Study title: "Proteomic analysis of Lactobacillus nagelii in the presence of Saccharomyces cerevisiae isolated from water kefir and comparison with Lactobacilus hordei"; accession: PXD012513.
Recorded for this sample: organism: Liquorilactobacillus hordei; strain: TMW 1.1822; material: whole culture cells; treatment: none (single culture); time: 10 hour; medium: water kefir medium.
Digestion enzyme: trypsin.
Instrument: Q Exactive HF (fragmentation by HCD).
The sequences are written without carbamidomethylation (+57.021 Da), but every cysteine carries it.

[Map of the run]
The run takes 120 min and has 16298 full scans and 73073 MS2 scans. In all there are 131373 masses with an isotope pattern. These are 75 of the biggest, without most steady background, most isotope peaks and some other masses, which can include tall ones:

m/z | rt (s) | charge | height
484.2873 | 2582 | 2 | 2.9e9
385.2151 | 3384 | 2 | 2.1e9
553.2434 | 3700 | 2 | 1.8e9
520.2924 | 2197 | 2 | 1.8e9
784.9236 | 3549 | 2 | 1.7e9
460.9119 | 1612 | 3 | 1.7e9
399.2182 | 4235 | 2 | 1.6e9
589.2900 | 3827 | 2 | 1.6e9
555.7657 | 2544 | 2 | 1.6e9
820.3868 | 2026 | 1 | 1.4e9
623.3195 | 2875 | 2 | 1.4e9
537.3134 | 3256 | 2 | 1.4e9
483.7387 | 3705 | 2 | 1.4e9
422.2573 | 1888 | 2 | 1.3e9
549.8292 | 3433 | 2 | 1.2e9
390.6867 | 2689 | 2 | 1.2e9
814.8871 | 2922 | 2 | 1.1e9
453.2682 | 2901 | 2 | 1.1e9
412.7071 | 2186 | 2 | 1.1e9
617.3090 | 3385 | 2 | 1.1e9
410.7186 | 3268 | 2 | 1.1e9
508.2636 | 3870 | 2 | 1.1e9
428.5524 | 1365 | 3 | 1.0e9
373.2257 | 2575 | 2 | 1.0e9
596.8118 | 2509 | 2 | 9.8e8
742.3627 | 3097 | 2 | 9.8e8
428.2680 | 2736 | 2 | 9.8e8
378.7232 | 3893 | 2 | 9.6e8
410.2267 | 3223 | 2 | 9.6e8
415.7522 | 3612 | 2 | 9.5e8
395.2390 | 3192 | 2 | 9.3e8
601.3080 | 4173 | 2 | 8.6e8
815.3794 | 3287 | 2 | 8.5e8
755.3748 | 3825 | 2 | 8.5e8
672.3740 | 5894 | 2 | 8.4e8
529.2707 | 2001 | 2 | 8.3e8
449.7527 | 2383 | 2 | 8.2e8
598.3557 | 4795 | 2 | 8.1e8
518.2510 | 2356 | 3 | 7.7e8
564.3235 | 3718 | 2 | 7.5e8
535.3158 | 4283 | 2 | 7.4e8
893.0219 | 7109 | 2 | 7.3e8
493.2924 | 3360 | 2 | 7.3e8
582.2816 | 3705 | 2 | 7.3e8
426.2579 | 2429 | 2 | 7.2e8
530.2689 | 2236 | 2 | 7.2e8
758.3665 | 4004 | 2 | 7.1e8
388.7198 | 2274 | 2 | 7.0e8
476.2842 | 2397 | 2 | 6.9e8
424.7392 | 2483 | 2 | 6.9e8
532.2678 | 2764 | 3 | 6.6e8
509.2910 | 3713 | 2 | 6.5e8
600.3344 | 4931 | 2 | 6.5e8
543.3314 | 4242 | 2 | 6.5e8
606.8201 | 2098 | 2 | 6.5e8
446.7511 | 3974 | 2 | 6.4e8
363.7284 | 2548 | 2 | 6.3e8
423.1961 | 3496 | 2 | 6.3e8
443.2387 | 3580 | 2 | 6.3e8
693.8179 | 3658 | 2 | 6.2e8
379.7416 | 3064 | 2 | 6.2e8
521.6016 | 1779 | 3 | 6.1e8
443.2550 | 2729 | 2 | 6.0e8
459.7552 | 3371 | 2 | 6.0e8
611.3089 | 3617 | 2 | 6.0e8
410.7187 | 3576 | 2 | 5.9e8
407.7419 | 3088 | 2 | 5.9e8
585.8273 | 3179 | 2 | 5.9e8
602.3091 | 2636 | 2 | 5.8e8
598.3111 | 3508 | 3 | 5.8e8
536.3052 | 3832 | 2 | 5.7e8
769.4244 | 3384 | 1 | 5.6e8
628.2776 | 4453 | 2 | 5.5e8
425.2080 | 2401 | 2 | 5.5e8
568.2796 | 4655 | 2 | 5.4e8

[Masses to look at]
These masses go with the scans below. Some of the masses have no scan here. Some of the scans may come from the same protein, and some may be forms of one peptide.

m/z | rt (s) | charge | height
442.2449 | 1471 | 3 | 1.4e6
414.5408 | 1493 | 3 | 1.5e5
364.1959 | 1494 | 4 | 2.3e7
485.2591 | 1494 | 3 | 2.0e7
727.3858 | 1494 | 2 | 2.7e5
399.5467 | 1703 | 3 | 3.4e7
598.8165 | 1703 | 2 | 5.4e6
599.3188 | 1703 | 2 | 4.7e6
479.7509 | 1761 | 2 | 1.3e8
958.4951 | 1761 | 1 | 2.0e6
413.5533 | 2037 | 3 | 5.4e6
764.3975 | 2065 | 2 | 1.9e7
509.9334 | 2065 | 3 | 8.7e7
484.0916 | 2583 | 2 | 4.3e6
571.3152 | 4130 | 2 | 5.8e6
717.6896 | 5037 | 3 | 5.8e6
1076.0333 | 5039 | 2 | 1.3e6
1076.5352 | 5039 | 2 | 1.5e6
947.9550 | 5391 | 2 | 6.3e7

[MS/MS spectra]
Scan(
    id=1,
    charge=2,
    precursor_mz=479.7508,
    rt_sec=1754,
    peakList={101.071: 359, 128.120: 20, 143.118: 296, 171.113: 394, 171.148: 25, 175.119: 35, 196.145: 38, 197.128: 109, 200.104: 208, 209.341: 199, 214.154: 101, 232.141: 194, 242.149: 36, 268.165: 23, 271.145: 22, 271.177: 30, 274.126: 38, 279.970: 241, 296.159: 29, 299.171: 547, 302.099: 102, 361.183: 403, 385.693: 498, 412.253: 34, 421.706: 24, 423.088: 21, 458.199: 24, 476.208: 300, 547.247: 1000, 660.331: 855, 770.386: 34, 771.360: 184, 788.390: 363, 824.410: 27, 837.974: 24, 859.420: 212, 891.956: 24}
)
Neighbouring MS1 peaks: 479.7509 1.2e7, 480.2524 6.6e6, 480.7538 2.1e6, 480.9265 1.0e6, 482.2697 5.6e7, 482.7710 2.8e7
Interpreted peaks: [(175.119, "y1+"), (232.141, "y2+"), (361.183, "y3+"), (476.208, "y4+"), (547.247, "y5+"), (274.126, "y5++"), (660.331, "y6+"), (788.390, "y7+"), (859.420, "y8+"), (171.113, "b2+"), (299.171, "b3+"), (412.253, "b4+"), (458.199, "y4-H2O+"), (770.386, "y7-H2O+"), (771.360, "y7-NH3+"), (385.693, "y7-H2O++"), (421.706, "y8-NH3++"), (143.118, "a2+"), (271.177, "a3+"), (200.104, "int. AQ"), (214.154, "int. QI-CO"), (242.149, "int. QI"), (302.099, "int. DEG"), (101.071, "immonium Q")]
Sequence: VAQIADEGR
How sure: almost certain

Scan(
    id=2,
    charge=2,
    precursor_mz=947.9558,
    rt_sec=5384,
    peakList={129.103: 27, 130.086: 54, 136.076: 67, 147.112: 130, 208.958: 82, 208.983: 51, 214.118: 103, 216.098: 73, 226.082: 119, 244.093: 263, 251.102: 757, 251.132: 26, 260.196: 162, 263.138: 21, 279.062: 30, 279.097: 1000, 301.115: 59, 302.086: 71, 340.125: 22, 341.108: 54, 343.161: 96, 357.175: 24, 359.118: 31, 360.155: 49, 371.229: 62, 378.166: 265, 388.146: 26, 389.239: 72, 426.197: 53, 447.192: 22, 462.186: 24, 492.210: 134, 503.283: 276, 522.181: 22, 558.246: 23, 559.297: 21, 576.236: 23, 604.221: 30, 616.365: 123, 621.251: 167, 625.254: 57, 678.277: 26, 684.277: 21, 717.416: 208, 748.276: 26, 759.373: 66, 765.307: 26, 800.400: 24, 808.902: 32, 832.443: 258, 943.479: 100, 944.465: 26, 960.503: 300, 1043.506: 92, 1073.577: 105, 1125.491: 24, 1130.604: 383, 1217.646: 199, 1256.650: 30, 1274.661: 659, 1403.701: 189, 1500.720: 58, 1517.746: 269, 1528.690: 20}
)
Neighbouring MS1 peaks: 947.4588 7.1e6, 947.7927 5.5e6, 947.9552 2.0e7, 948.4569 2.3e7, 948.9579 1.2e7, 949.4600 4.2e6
Interpreted peaks: [(147.112, "y1+"), (260.196, "y2+"), (389.239, "y3+"), (503.283, "y4+"), (616.365, "y5+"), (717.416, "y6+"), (832.443, "y7+"), (960.503, "y8+"), (1073.577, "y9+"), (1130.604, "y10+"), (1217.646, "y11+"), (1274.661, "y12+"), (1403.701, "y13+"), (1517.746, "y14+"), (759.373, "y14++"), (808.902, "y15++"), (279.097, "b2+"), (378.166, "b3+"), (492.210, "b4+"), (621.251, "b5+"), (678.277, "b6+"), (765.307, "b7+"), (129.103, "y1-H2O+"), (130.086, "y1-NH3+"), (371.229, "y3-H2O+"), (943.479, "y8-NH3+"), (1256.650, "y12-H2O+"), (1500.720, "y14-NH3+"), (800.400, "y15-NH3++"), (360.155, "b3-H2O+"), (604.221, "b5-NH3+"), (748.276, "b7-NH3+"), (251.102, "a2+"), (214.118, "int. VN"), (216.098, "int. NE-CO"), (226.082, "int. NE-H2O"), (244.093, "int. NE"), (263.138, "int. YV"), (301.115, "int. NEG"), (343.161, "int. VNE"), (357.175, "int. LQD"), (388.146, "int. NEGS"), (136.076, "immonium Y")]
Sequence: DYVNEGSGLQDTLNELK
How sure: almost certain

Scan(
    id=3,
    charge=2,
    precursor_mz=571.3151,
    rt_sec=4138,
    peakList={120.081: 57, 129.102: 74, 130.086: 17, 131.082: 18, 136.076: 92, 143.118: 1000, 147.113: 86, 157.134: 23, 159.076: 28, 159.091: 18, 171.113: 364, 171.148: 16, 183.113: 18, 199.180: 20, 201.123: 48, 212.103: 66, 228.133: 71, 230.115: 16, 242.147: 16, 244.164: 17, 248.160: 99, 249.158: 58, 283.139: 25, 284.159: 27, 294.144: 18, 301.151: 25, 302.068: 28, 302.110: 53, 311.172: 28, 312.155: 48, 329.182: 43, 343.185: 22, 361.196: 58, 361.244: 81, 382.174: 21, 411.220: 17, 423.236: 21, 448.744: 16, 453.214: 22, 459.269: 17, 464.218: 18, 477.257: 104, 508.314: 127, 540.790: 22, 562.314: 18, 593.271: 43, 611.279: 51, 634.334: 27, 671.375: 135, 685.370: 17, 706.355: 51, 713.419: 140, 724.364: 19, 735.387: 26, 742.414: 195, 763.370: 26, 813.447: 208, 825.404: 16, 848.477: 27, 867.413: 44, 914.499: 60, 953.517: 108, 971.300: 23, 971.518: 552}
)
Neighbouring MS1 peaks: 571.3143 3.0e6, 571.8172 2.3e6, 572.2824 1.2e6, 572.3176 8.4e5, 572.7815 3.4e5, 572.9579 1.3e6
Interpreted peaks: [(147.113, "y1+"), (248.160, "y2+"), (361.244, "y3+"), (508.314, "y4+"), (671.375, "y5+"), (742.414, "y6+"), (813.447, "y7+"), (914.499, "y8+"), (971.518, "y9+"), (171.113, "b2+"), (228.133, "b3+"), (329.182, "b4+"), (129.102, "y1-H2O+"), (130.086, "y1-NH3+"), (448.744, "y8-H2O++"), (953.517, "y9-H2O+"), (477.257, "y9-H2O++"), (311.172, "b4-H2O+"), (763.370, "b8-H2O+"), (143.118, "a2+"), (562.314, "parent-H2O++"), (131.082, "int. GT-CO"), (159.076, "int. GT"), (212.103, "int. GTA-H2O"), (230.115, "int. GTA"), (301.151, "int. GTAA"), (382.174, "int. AYF"), (453.214, "int. AAYF"), (120.081, "immonium F"), (136.076, "immonium Y")]
Sequence: AVGTAAYFITK
How sure: almost certain

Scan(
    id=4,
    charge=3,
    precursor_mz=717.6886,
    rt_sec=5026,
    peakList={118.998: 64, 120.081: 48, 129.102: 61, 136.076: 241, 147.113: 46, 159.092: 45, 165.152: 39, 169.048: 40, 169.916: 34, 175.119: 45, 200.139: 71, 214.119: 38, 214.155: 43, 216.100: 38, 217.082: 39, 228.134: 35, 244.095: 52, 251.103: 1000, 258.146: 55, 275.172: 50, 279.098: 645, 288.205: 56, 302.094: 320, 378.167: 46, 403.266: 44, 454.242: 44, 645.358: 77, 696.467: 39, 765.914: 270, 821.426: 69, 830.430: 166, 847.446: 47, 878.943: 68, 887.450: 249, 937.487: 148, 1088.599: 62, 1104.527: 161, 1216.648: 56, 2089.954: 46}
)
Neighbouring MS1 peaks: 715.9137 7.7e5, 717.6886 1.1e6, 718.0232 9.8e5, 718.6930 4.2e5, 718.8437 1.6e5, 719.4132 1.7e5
Against scan 2, the neutral mass is about 256.15 Da heavier. Shared peaks include that scan's b2+, b3+ and y1+. Moved by the same mass, divided by the ion's charge: that scan's y7+ to 1088.599 (y9+ here), y8+ to 1216.648 (y10+ here), y14++ to 887.450 (y16++ here).
Interpreted peaks: [(147.113, "y1+"), (275.172, "y2+"), (403.266, "y3+"), (1088.599, "y9+"), (1216.648, "y10+"), (765.914, "y14++"), (830.430, "y15++"), (887.450, "y16++"), (279.098, "b2+"), (378.167, "b3+"), (129.102, "y1-H2O+"), (258.146, "y2-NH3+"), (821.426, "y15-H2O++"), (878.943, "y16-NH3++"), (251.103, "a2+"), (200.139, "int. LN-CO"), (214.119, "int. VN"), (216.100, "int. NE-CO"), (217.082, "int. DT"), (228.134, "int. LN"), (244.095, "int. NE"), (136.076, "immonium Y")]
Sequence: DYVNEGSGLQDTLNELKQK
How sure: almost certain

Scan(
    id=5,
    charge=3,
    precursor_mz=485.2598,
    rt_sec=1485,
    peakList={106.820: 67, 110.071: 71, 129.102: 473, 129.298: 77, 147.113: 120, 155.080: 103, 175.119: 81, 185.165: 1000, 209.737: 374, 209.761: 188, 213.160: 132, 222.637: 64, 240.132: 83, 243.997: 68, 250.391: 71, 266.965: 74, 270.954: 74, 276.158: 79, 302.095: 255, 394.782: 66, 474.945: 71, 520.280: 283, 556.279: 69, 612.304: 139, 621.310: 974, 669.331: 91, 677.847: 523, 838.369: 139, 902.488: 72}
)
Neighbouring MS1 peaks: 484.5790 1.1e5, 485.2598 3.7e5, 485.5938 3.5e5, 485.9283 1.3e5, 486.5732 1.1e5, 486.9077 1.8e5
Interpreted peaks: [(147.113, "y1+"), (276.158, "y2+"), (902.488, "y7+"), (520.280, "y8++"), (621.310, "y10++"), (677.847, "y11++"), (213.160, "b2+"), (129.102, "y1-H2O+"), (612.304, "y10-H2O++"), (185.165, "a2+"), (110.071, "immonium H")]
Sequence: VLSDHQEQIKEK
How sure: almost certain

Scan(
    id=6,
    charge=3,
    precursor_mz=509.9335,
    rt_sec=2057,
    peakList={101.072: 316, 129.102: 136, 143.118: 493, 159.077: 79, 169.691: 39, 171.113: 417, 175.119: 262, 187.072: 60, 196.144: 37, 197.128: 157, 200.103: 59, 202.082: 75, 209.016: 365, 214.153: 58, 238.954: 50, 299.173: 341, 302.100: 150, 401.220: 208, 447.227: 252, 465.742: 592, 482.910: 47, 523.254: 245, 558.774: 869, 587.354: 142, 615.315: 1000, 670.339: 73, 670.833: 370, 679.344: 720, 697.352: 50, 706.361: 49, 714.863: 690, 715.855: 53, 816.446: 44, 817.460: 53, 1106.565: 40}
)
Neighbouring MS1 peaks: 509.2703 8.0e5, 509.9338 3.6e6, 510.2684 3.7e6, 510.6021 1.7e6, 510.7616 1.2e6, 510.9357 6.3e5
Relative to scan 1, this peptide measures about 569.29 Da heavier. The peaks in common include that scan's b2+, b3+ and y1+. Shifted by that mass, divided by the ion's charge: that scan's y5++ to 558.774 (y10++ here).
Interpreted peaks: [(175.119, "y1+"), (401.220, "y7++"), (465.742, "y8++"), (523.254, "y9++"), (558.774, "y10++"), (615.315, "y11++"), (679.344, "y12++"), (714.863, "y13++"), (171.113, "b2+"), (299.173, "b3+"), (670.339, "y12-H2O++"), (670.833, "y12-NH3++"), (143.118, "a2+"), (159.077, "int. AD-CO"), (187.072, "int. AD"), (200.103, "int. AQ"), (302.100, "int. DEG"), (101.072, "immonium Q")]
Sequence: VAQIADEGRENAVR
How sure: almost certain

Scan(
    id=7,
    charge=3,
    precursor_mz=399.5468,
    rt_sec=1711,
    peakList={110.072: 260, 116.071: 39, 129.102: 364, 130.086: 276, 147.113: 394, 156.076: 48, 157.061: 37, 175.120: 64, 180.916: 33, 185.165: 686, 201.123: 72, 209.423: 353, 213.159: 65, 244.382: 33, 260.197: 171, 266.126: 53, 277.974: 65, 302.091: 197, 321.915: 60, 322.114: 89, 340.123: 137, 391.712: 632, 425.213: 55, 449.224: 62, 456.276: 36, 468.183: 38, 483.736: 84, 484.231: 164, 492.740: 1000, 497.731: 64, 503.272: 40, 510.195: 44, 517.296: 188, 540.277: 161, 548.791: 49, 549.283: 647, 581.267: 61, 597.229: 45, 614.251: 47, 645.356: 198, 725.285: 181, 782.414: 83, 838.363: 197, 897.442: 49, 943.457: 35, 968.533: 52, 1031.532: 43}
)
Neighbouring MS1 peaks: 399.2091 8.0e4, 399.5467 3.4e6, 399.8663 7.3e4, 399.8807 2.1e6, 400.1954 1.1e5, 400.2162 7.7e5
Compared with scan 5, the neutral mass is about 257.14 Da lighter. The peaks in common include scan 5's b2+ and y1+. Shifted by that mass, divided by the ion's charge: scan 5's y7+ to 645.356 (y5+ here), y8++ to 391.712 (y6++ here), y10++ to 492.740 (y8++ here), y11++ to 549.283 (y9++ here).
Interpreted peaks: [(147.113, "y1+"), (260.197, "y2+"), (517.296, "y4+"), (645.356, "y5+"), (782.414, "y6+"), (391.712, "y6++"), (897.442, "y7+"), (449.224, "y7++"), (492.740, "y8++"), (549.283, "y9++"), (213.159, "b2+"), (129.102, "y1-H2O+"), (130.086, "y1-NH3+"), (483.736, "y8-H2O++"), (484.231, "y8-NH3++"), (540.277, "y9-H2O++"), (185.165, "a2+"), (201.123, "int. LS"), (266.126, "int. HQ"), (322.114, "int. SDH-H2O"), (340.123, "int. SDH"), (468.183, "int. SDHQ"), (510.195, "int. DHQE"), (110.072, "immonium H")]
Sequence: VLSDHQEQIK
How sure: almost certain

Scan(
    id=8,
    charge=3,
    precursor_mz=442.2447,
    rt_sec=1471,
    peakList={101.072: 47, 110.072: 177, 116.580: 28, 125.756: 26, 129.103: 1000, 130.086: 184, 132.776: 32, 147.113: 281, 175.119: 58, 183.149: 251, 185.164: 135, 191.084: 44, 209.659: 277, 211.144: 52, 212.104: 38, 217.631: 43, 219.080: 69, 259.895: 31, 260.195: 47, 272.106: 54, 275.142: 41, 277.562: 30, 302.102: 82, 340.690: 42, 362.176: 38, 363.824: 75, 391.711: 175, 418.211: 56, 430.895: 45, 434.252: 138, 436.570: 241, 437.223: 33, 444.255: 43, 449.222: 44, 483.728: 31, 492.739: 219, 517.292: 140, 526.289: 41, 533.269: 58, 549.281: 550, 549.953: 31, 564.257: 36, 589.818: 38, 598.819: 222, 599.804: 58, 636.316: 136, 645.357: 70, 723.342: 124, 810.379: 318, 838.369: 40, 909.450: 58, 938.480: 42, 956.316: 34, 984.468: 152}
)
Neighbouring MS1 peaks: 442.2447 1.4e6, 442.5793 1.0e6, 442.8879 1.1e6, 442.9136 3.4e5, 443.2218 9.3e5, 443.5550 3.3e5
Compared with scan 7, the neutral mass is about 128.09 Da heavier. The peaks in common include that scan's y1+, y2+, y4+, y5+, y6++, y7++, y8++ and y9++.
Interpreted peaks: [(147.113, "y1+"), (260.195, "y2+"), (517.292, "y4+"), (645.357, "y5+"), (391.711, "y6++"), (449.222, "y7++"), (984.468, "y8+"), (492.739, "y8++"), (549.281, "y9++"), (598.819, "y10++"), (340.690, "b6++"), (533.269, "b9++"), (589.818, "b10++"), (129.103, "y1-H2O+"), (130.086, "y1-NH3+"), (483.728, "y8-H2O++"), (211.144, "b2-NH3+"), (526.289, "b5-NH3+"), (436.570, "parent-NH3+++"), (101.072, "immonium Q"), (110.072, "immonium H")]
Sequence: KVLSDHQEQIK
How sure: almost certain

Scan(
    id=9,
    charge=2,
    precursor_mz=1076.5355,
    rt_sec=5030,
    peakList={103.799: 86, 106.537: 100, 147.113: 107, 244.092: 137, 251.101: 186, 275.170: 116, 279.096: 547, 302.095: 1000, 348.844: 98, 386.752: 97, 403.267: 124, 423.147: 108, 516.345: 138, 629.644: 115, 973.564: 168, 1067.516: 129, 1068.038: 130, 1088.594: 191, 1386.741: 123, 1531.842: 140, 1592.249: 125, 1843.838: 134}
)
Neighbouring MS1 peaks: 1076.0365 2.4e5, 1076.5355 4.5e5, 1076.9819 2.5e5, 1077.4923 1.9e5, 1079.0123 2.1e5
Interpreted peaks: [(147.113, "y1+"), (275.170, "y2+"), (403.267, "y3+"), (516.345, "y4+"), (973.564, "y8+"), (1088.594, "y9+"), (1386.741, "y12+"), (279.096, "b2+"), (251.101, "a2+"), (1067.516, "parent-NH3++"), (244.092, "int. NE")]
Sequence: DYVNEGSGLQDTLNELKQK with an M+1 precursor
How sure: highly likely

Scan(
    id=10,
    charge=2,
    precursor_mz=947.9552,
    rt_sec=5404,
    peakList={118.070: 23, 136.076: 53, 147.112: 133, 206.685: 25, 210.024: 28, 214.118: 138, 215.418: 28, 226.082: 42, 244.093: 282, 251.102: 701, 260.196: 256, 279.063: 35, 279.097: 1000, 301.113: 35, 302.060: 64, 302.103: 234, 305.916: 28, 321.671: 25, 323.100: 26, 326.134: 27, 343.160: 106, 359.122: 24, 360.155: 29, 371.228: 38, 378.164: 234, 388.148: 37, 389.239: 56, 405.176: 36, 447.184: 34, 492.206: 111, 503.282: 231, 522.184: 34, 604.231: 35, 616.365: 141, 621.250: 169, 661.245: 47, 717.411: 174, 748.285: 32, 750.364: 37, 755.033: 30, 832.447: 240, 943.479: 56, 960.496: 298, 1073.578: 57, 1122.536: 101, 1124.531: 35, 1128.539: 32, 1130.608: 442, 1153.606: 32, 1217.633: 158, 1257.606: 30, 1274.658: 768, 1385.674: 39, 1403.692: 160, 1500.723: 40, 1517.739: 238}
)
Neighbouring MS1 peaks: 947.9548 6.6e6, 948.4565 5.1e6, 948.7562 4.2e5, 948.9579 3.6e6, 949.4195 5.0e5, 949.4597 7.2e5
Same precursor as scan 2 and at about the same time. The peaks in common include that scan's y7+, y8+, y9+, y10+, y11+, y12+, y13+ and y14+.
Interpreted peaks: [(147.112, "y1+"), (260.196, "y2+"), (389.239, "y3+"), (503.282, "y4+"), (616.365, "y5+"), (717.411, "y6+"), (832.447, "y7+"), (960.496, "y8+"), (1073.578, "y9+"), (1130.608, "y10+"), (1217.633, "y11+"), (1274.658, "y12+"), (1403.692, "y13+"), (1517.739, "y14+"), (279.097, "b2+"), (378.164, "b3+"), (492.206, "b4+"), (621.250, "b5+"), (371.228, "y3-H2O+"), (943.479, "y8-NH3+"), (1385.674, "y13-H2O+"), (1500.723, "y14-NH3+"), (750.364, "y14-H2O++"), (360.155, "b3-H2O+"), (661.245, "b6-NH3+"), (251.102, "a2+"), (214.118, "int. VN"), (226.082, "int. NE-H2O"), (244.093, "int. NE"), (301.113, "int. NEG"), (343.160, "int. VNE"), (388.148, "int. NEGS"), (136.076, "immonium Y")]
Sequence: DYVNEGSGLQDTLNELK
How sure: almost certain

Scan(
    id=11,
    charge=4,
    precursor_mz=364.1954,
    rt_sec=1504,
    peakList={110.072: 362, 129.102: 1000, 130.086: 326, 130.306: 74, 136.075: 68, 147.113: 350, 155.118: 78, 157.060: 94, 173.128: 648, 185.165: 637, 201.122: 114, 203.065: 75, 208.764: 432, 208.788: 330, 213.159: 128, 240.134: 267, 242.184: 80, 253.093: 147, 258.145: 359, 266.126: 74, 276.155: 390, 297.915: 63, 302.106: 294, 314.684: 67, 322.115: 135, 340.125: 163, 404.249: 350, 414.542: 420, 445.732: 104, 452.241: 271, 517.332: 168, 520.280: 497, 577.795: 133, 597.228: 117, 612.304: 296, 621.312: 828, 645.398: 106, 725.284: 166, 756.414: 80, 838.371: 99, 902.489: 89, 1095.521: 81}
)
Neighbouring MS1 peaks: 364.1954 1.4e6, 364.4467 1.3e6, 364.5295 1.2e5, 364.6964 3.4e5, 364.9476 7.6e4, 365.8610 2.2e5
The same neutral mass as scan 5, in a different charge state and at about the same time. The peaks in common include that scan's b2+, y1+, y2+, y7+, y8++ and y10++.
Interpreted peaks: [(147.113, "y1+"), (276.155, "y2+"), (404.249, "y3+"), (517.332, "y4+"), (645.398, "y5+"), (902.489, "y7+"), (520.280, "y8++"), (577.795, "y9++"), (621.312, "y10++"), (414.542, "y10+++"), (452.241, "y11+++"), (213.159, "b2+"), (129.102, "y1-H2O+"), (130.086, "y1-NH3+"), (258.145, "y2-H2O+"), (314.684, "y5-NH3++"), (756.414, "y6-H2O+"), (612.304, "y10-H2O++"), (185.165, "a2+"), (173.128, "int. LS-CO"), (201.122, "int. LS"), (203.065, "int. SD"), (242.184, "int. IK"), (253.093, "int. DH"), (266.126, "int. HQ"), (322.115, "int. SDH-H2O"), (340.125, "int. SDH"), (110.072, "immonium H")]
Sequence: VLSDHQEQIKEK
How sure: almost certain

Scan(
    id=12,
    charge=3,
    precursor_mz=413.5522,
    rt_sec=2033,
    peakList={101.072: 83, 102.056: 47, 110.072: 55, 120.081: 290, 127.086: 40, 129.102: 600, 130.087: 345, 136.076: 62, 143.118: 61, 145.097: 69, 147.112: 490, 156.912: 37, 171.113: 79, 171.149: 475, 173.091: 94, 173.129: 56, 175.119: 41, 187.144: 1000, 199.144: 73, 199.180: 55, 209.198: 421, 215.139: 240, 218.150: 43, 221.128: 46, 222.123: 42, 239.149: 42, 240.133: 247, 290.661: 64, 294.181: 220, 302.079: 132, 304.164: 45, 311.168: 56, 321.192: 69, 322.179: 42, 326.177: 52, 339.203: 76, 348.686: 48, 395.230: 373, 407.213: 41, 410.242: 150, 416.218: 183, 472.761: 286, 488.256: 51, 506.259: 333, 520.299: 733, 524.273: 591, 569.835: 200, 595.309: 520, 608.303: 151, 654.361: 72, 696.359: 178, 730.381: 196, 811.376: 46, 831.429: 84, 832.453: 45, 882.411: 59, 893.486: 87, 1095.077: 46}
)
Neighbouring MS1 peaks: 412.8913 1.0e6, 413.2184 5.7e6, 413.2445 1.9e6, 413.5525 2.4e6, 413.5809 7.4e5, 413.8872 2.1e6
Interpreted peaks: [(147.112, "y1+"), (294.181, "y2+"), (395.230, "y3+"), (524.273, "y4+"), (595.309, "y5+"), (696.359, "y6+"), (348.686, "y6++"), (811.376, "y7+"), (882.411, "y8+"), (322.179, "b6++"), (129.102, "y1-H2O+"), (130.087, "y1-NH3+"), (506.259, "y4-H2O+"), (239.149, "b2-H2O+"), (240.133, "b2-NH3+"), (339.203, "b3-NH3+"), (410.242, "b4-NH3+"), (101.072, "a1+"), (407.213, "parent-H2O+++"), (143.118, "int. VA-CO"), (145.097, "int. TA-CO"), (171.113, "int. VA"), (173.091, "int. TA"), (102.056, "immonium E"), (120.081, "immonium F")]
Sequence: QKVADTAETFK with an M+1 precursor
How sure: almost certain

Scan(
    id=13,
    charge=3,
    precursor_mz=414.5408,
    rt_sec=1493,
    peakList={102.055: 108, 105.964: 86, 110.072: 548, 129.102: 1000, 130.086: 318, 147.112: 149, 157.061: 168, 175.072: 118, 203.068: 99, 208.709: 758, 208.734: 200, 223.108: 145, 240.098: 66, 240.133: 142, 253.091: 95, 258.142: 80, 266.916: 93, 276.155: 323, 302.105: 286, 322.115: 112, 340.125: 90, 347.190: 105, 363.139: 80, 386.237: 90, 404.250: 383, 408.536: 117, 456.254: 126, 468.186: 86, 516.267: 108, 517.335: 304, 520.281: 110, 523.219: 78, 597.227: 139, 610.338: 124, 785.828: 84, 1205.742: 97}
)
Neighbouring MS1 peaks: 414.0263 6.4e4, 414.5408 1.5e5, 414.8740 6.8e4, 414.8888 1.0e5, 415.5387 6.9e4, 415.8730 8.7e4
Relative to scan 11, the neutral mass is about 212.15 Da lighter. The peaks in common include scan 11's y1+, y2+, y3+, y4+ and y8++.
Interpreted peaks: [(147.112, "y1+"), (276.155, "y2+"), (404.250, "y3+"), (517.335, "y4+"), (520.281, "y8++"), (347.190, "y8+++"), (203.068, "b2+"), (340.125, "b3+"), (468.186, "b4+"), (597.227, "b5+"), (129.102, "y1-H2O+"), (130.086, "y1-NH3+"), (258.142, "y2-H2O+"), (386.237, "y3-H2O+"), (322.115, "b3-H2O+"), (175.072, "a2+"), (408.536, "parent-H2O+++"), (102.055, "immonium E"), (110.072, "immonium H")]
Sequence: SDHQEQIKEK
How sure: almost certain

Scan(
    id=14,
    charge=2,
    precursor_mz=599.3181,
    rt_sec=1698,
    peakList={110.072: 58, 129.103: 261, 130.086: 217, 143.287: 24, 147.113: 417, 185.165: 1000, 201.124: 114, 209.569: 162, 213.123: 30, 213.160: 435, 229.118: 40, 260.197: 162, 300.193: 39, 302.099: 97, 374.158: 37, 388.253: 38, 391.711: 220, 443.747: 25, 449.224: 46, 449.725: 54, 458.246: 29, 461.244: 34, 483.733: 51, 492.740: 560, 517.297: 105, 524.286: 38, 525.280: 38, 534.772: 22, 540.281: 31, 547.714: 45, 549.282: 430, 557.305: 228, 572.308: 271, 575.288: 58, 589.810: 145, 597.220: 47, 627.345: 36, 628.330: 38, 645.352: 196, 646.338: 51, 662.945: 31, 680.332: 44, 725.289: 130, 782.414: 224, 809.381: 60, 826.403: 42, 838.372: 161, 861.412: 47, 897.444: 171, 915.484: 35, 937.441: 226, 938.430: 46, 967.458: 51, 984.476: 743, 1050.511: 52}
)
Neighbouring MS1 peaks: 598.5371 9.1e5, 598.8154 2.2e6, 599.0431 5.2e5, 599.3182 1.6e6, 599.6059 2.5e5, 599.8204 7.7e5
Interpreted peaks: [(147.113, "y1+"), (260.197, "y2+"), (388.253, "y3+"), (517.297, "y4+"), (645.352, "y5+"), (782.414, "y6+"), (391.711, "y6++"), (897.444, "y7+"), (449.224, "y7++"), (984.476, "y8+"), (492.740, "y8++"), (549.282, "y9++"), (213.160, "b2+"), (300.193, "b3+"), (680.332, "b6+"), (809.381, "b7+"), (937.441, "b8+"), (1050.511, "b9+"), (129.103, "y1-H2O+"), (130.086, "y1-NH3+"), (627.345, "y5-H2O+"), (628.330, "y5-NH3+"), (967.458, "y8-NH3+"), (483.733, "y8-H2O++"), (540.281, "y9-H2O++"), (185.165, "a2+"), (589.810, "parent-H2O++"), (201.124, "int. LS"), (110.072, "immonium H"), (449.725, "y7++ isotope")]
Sequence: VLSDHQEQIK with an M+1 precursor
How sure: almost certain

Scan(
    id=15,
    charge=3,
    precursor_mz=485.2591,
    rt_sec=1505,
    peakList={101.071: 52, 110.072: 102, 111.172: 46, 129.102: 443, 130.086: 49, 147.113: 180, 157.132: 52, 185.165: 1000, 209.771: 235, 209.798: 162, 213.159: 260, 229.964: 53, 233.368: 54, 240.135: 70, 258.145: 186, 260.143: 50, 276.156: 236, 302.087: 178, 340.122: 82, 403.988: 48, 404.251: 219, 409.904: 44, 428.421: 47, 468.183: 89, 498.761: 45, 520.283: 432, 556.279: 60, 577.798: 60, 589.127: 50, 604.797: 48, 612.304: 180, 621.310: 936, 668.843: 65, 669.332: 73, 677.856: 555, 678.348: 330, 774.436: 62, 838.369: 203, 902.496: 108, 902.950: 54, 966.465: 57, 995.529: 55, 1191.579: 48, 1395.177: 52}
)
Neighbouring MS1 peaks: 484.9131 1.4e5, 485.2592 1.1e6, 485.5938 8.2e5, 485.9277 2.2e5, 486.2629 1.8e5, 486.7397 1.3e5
The same precursor as scan 5 and at about the same time. Shared peaks include scan 5's b2+, y1+, y2+, y7+, y8++, y10++ and y11++.
Interpreted peaks: [(147.113, "y1+"), (276.156, "y2+"), (404.251, "y3+"), (774.436, "y6+"), (902.496, "y7+"), (520.283, "y8++"), (577.798, "y9++"), (621.310, "y10++"), (677.856, "y11++"), (213.159, "b2+"), (129.102, "y1-H2O+"), (130.086, "y1-NH3+"), (258.145, "y2-H2O+"), (612.304, "y10-H2O++"), (668.843, "y11-H2O++"), (669.332, "y11-NH3++"), (185.165, "a2+"), (468.183, "int. SDHQ"), (101.071, "immonium Q"), (110.072, "immonium H")]
Sequence: VLSDHQEQIKEK
How sure: almost certain

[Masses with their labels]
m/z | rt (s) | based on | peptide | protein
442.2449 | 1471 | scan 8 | KVLSDHQEQIK | YtxH domain-containing protein (A0A3S6QQA0)
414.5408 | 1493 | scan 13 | SDHQEQIKEK | YtxH domain-containing protein (A0A3S6QQA0)
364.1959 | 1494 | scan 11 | VLSDHQEQIKEK | YtxH domain-containing protein (A0A3S6QQA0)
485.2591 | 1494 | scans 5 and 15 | VLSDHQEQIKEK | YtxH domain-containing protein (A0A3S6QQA0)
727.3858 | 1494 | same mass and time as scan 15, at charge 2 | VLSDHQEQIKEK | YtxH domain-containing protein (A0A3S6QQA0)
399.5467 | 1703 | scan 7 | VLSDHQEQIK | YtxH domain-containing protein (A0A3S6QQA0)
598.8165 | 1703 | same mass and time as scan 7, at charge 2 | VLSDHQEQIK | YtxH domain-containing protein (A0A3S6QQA0)
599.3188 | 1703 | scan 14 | VLSDHQEQIK with an M+1 precursor | YtxH domain-containing protein (A0A3S6QQA0)
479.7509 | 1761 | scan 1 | VAQIADEGR | YtxH domain-containing protein (A0A3S6QQA0)
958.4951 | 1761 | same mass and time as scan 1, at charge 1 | VAQIADEGR | YtxH domain-containing protein (A0A3S6QQA0)
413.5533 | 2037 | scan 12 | QKVADTAETFK with an M+1 precursor | YtxH domain-containing protein (A0A3S6QQA0)
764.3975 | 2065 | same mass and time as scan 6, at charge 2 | VAQIADEGRENAVR | YtxH domain-containing protein (A0A3S6QQA0)
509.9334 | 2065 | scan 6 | VAQIADEGRENAVR | YtxH domain-containing protein (A0A3S6QQA0)
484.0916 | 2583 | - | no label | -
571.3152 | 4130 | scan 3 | AVGTAAYFITK | YtxH domain-containing protein (A0A3S6QQA0)
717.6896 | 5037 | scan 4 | DYVNEGSGLQDTLNELKQK | YtxH domain-containing protein (A0A3S6QQA0)
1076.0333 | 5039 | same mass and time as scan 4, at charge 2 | DYVNEGSGLQDTLNELKQK | YtxH domain-containing protein (A0A3S6QQA0)
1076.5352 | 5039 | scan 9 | DYVNEGSGLQDTLNELKQK with an M+1 precursor | YtxH domain-containing protein (A0A3S6QQA0)
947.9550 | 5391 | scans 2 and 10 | DYVNEGSGLQDTLNELK | YtxH domain-containing protein (A0A3S6QQA0)

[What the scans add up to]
- Scans 1, 2, 3, 4, 5, 6, 7, 8, 9, 10, 11, 12, 13, 14 and 15: 10 peptides of YtxH domain-containing protein (BSQ49_08330, A0A3S6QQA0, Liquorilactobacillus hordei). These scans cover residues 12-49 and 56-83 of its 152 residues.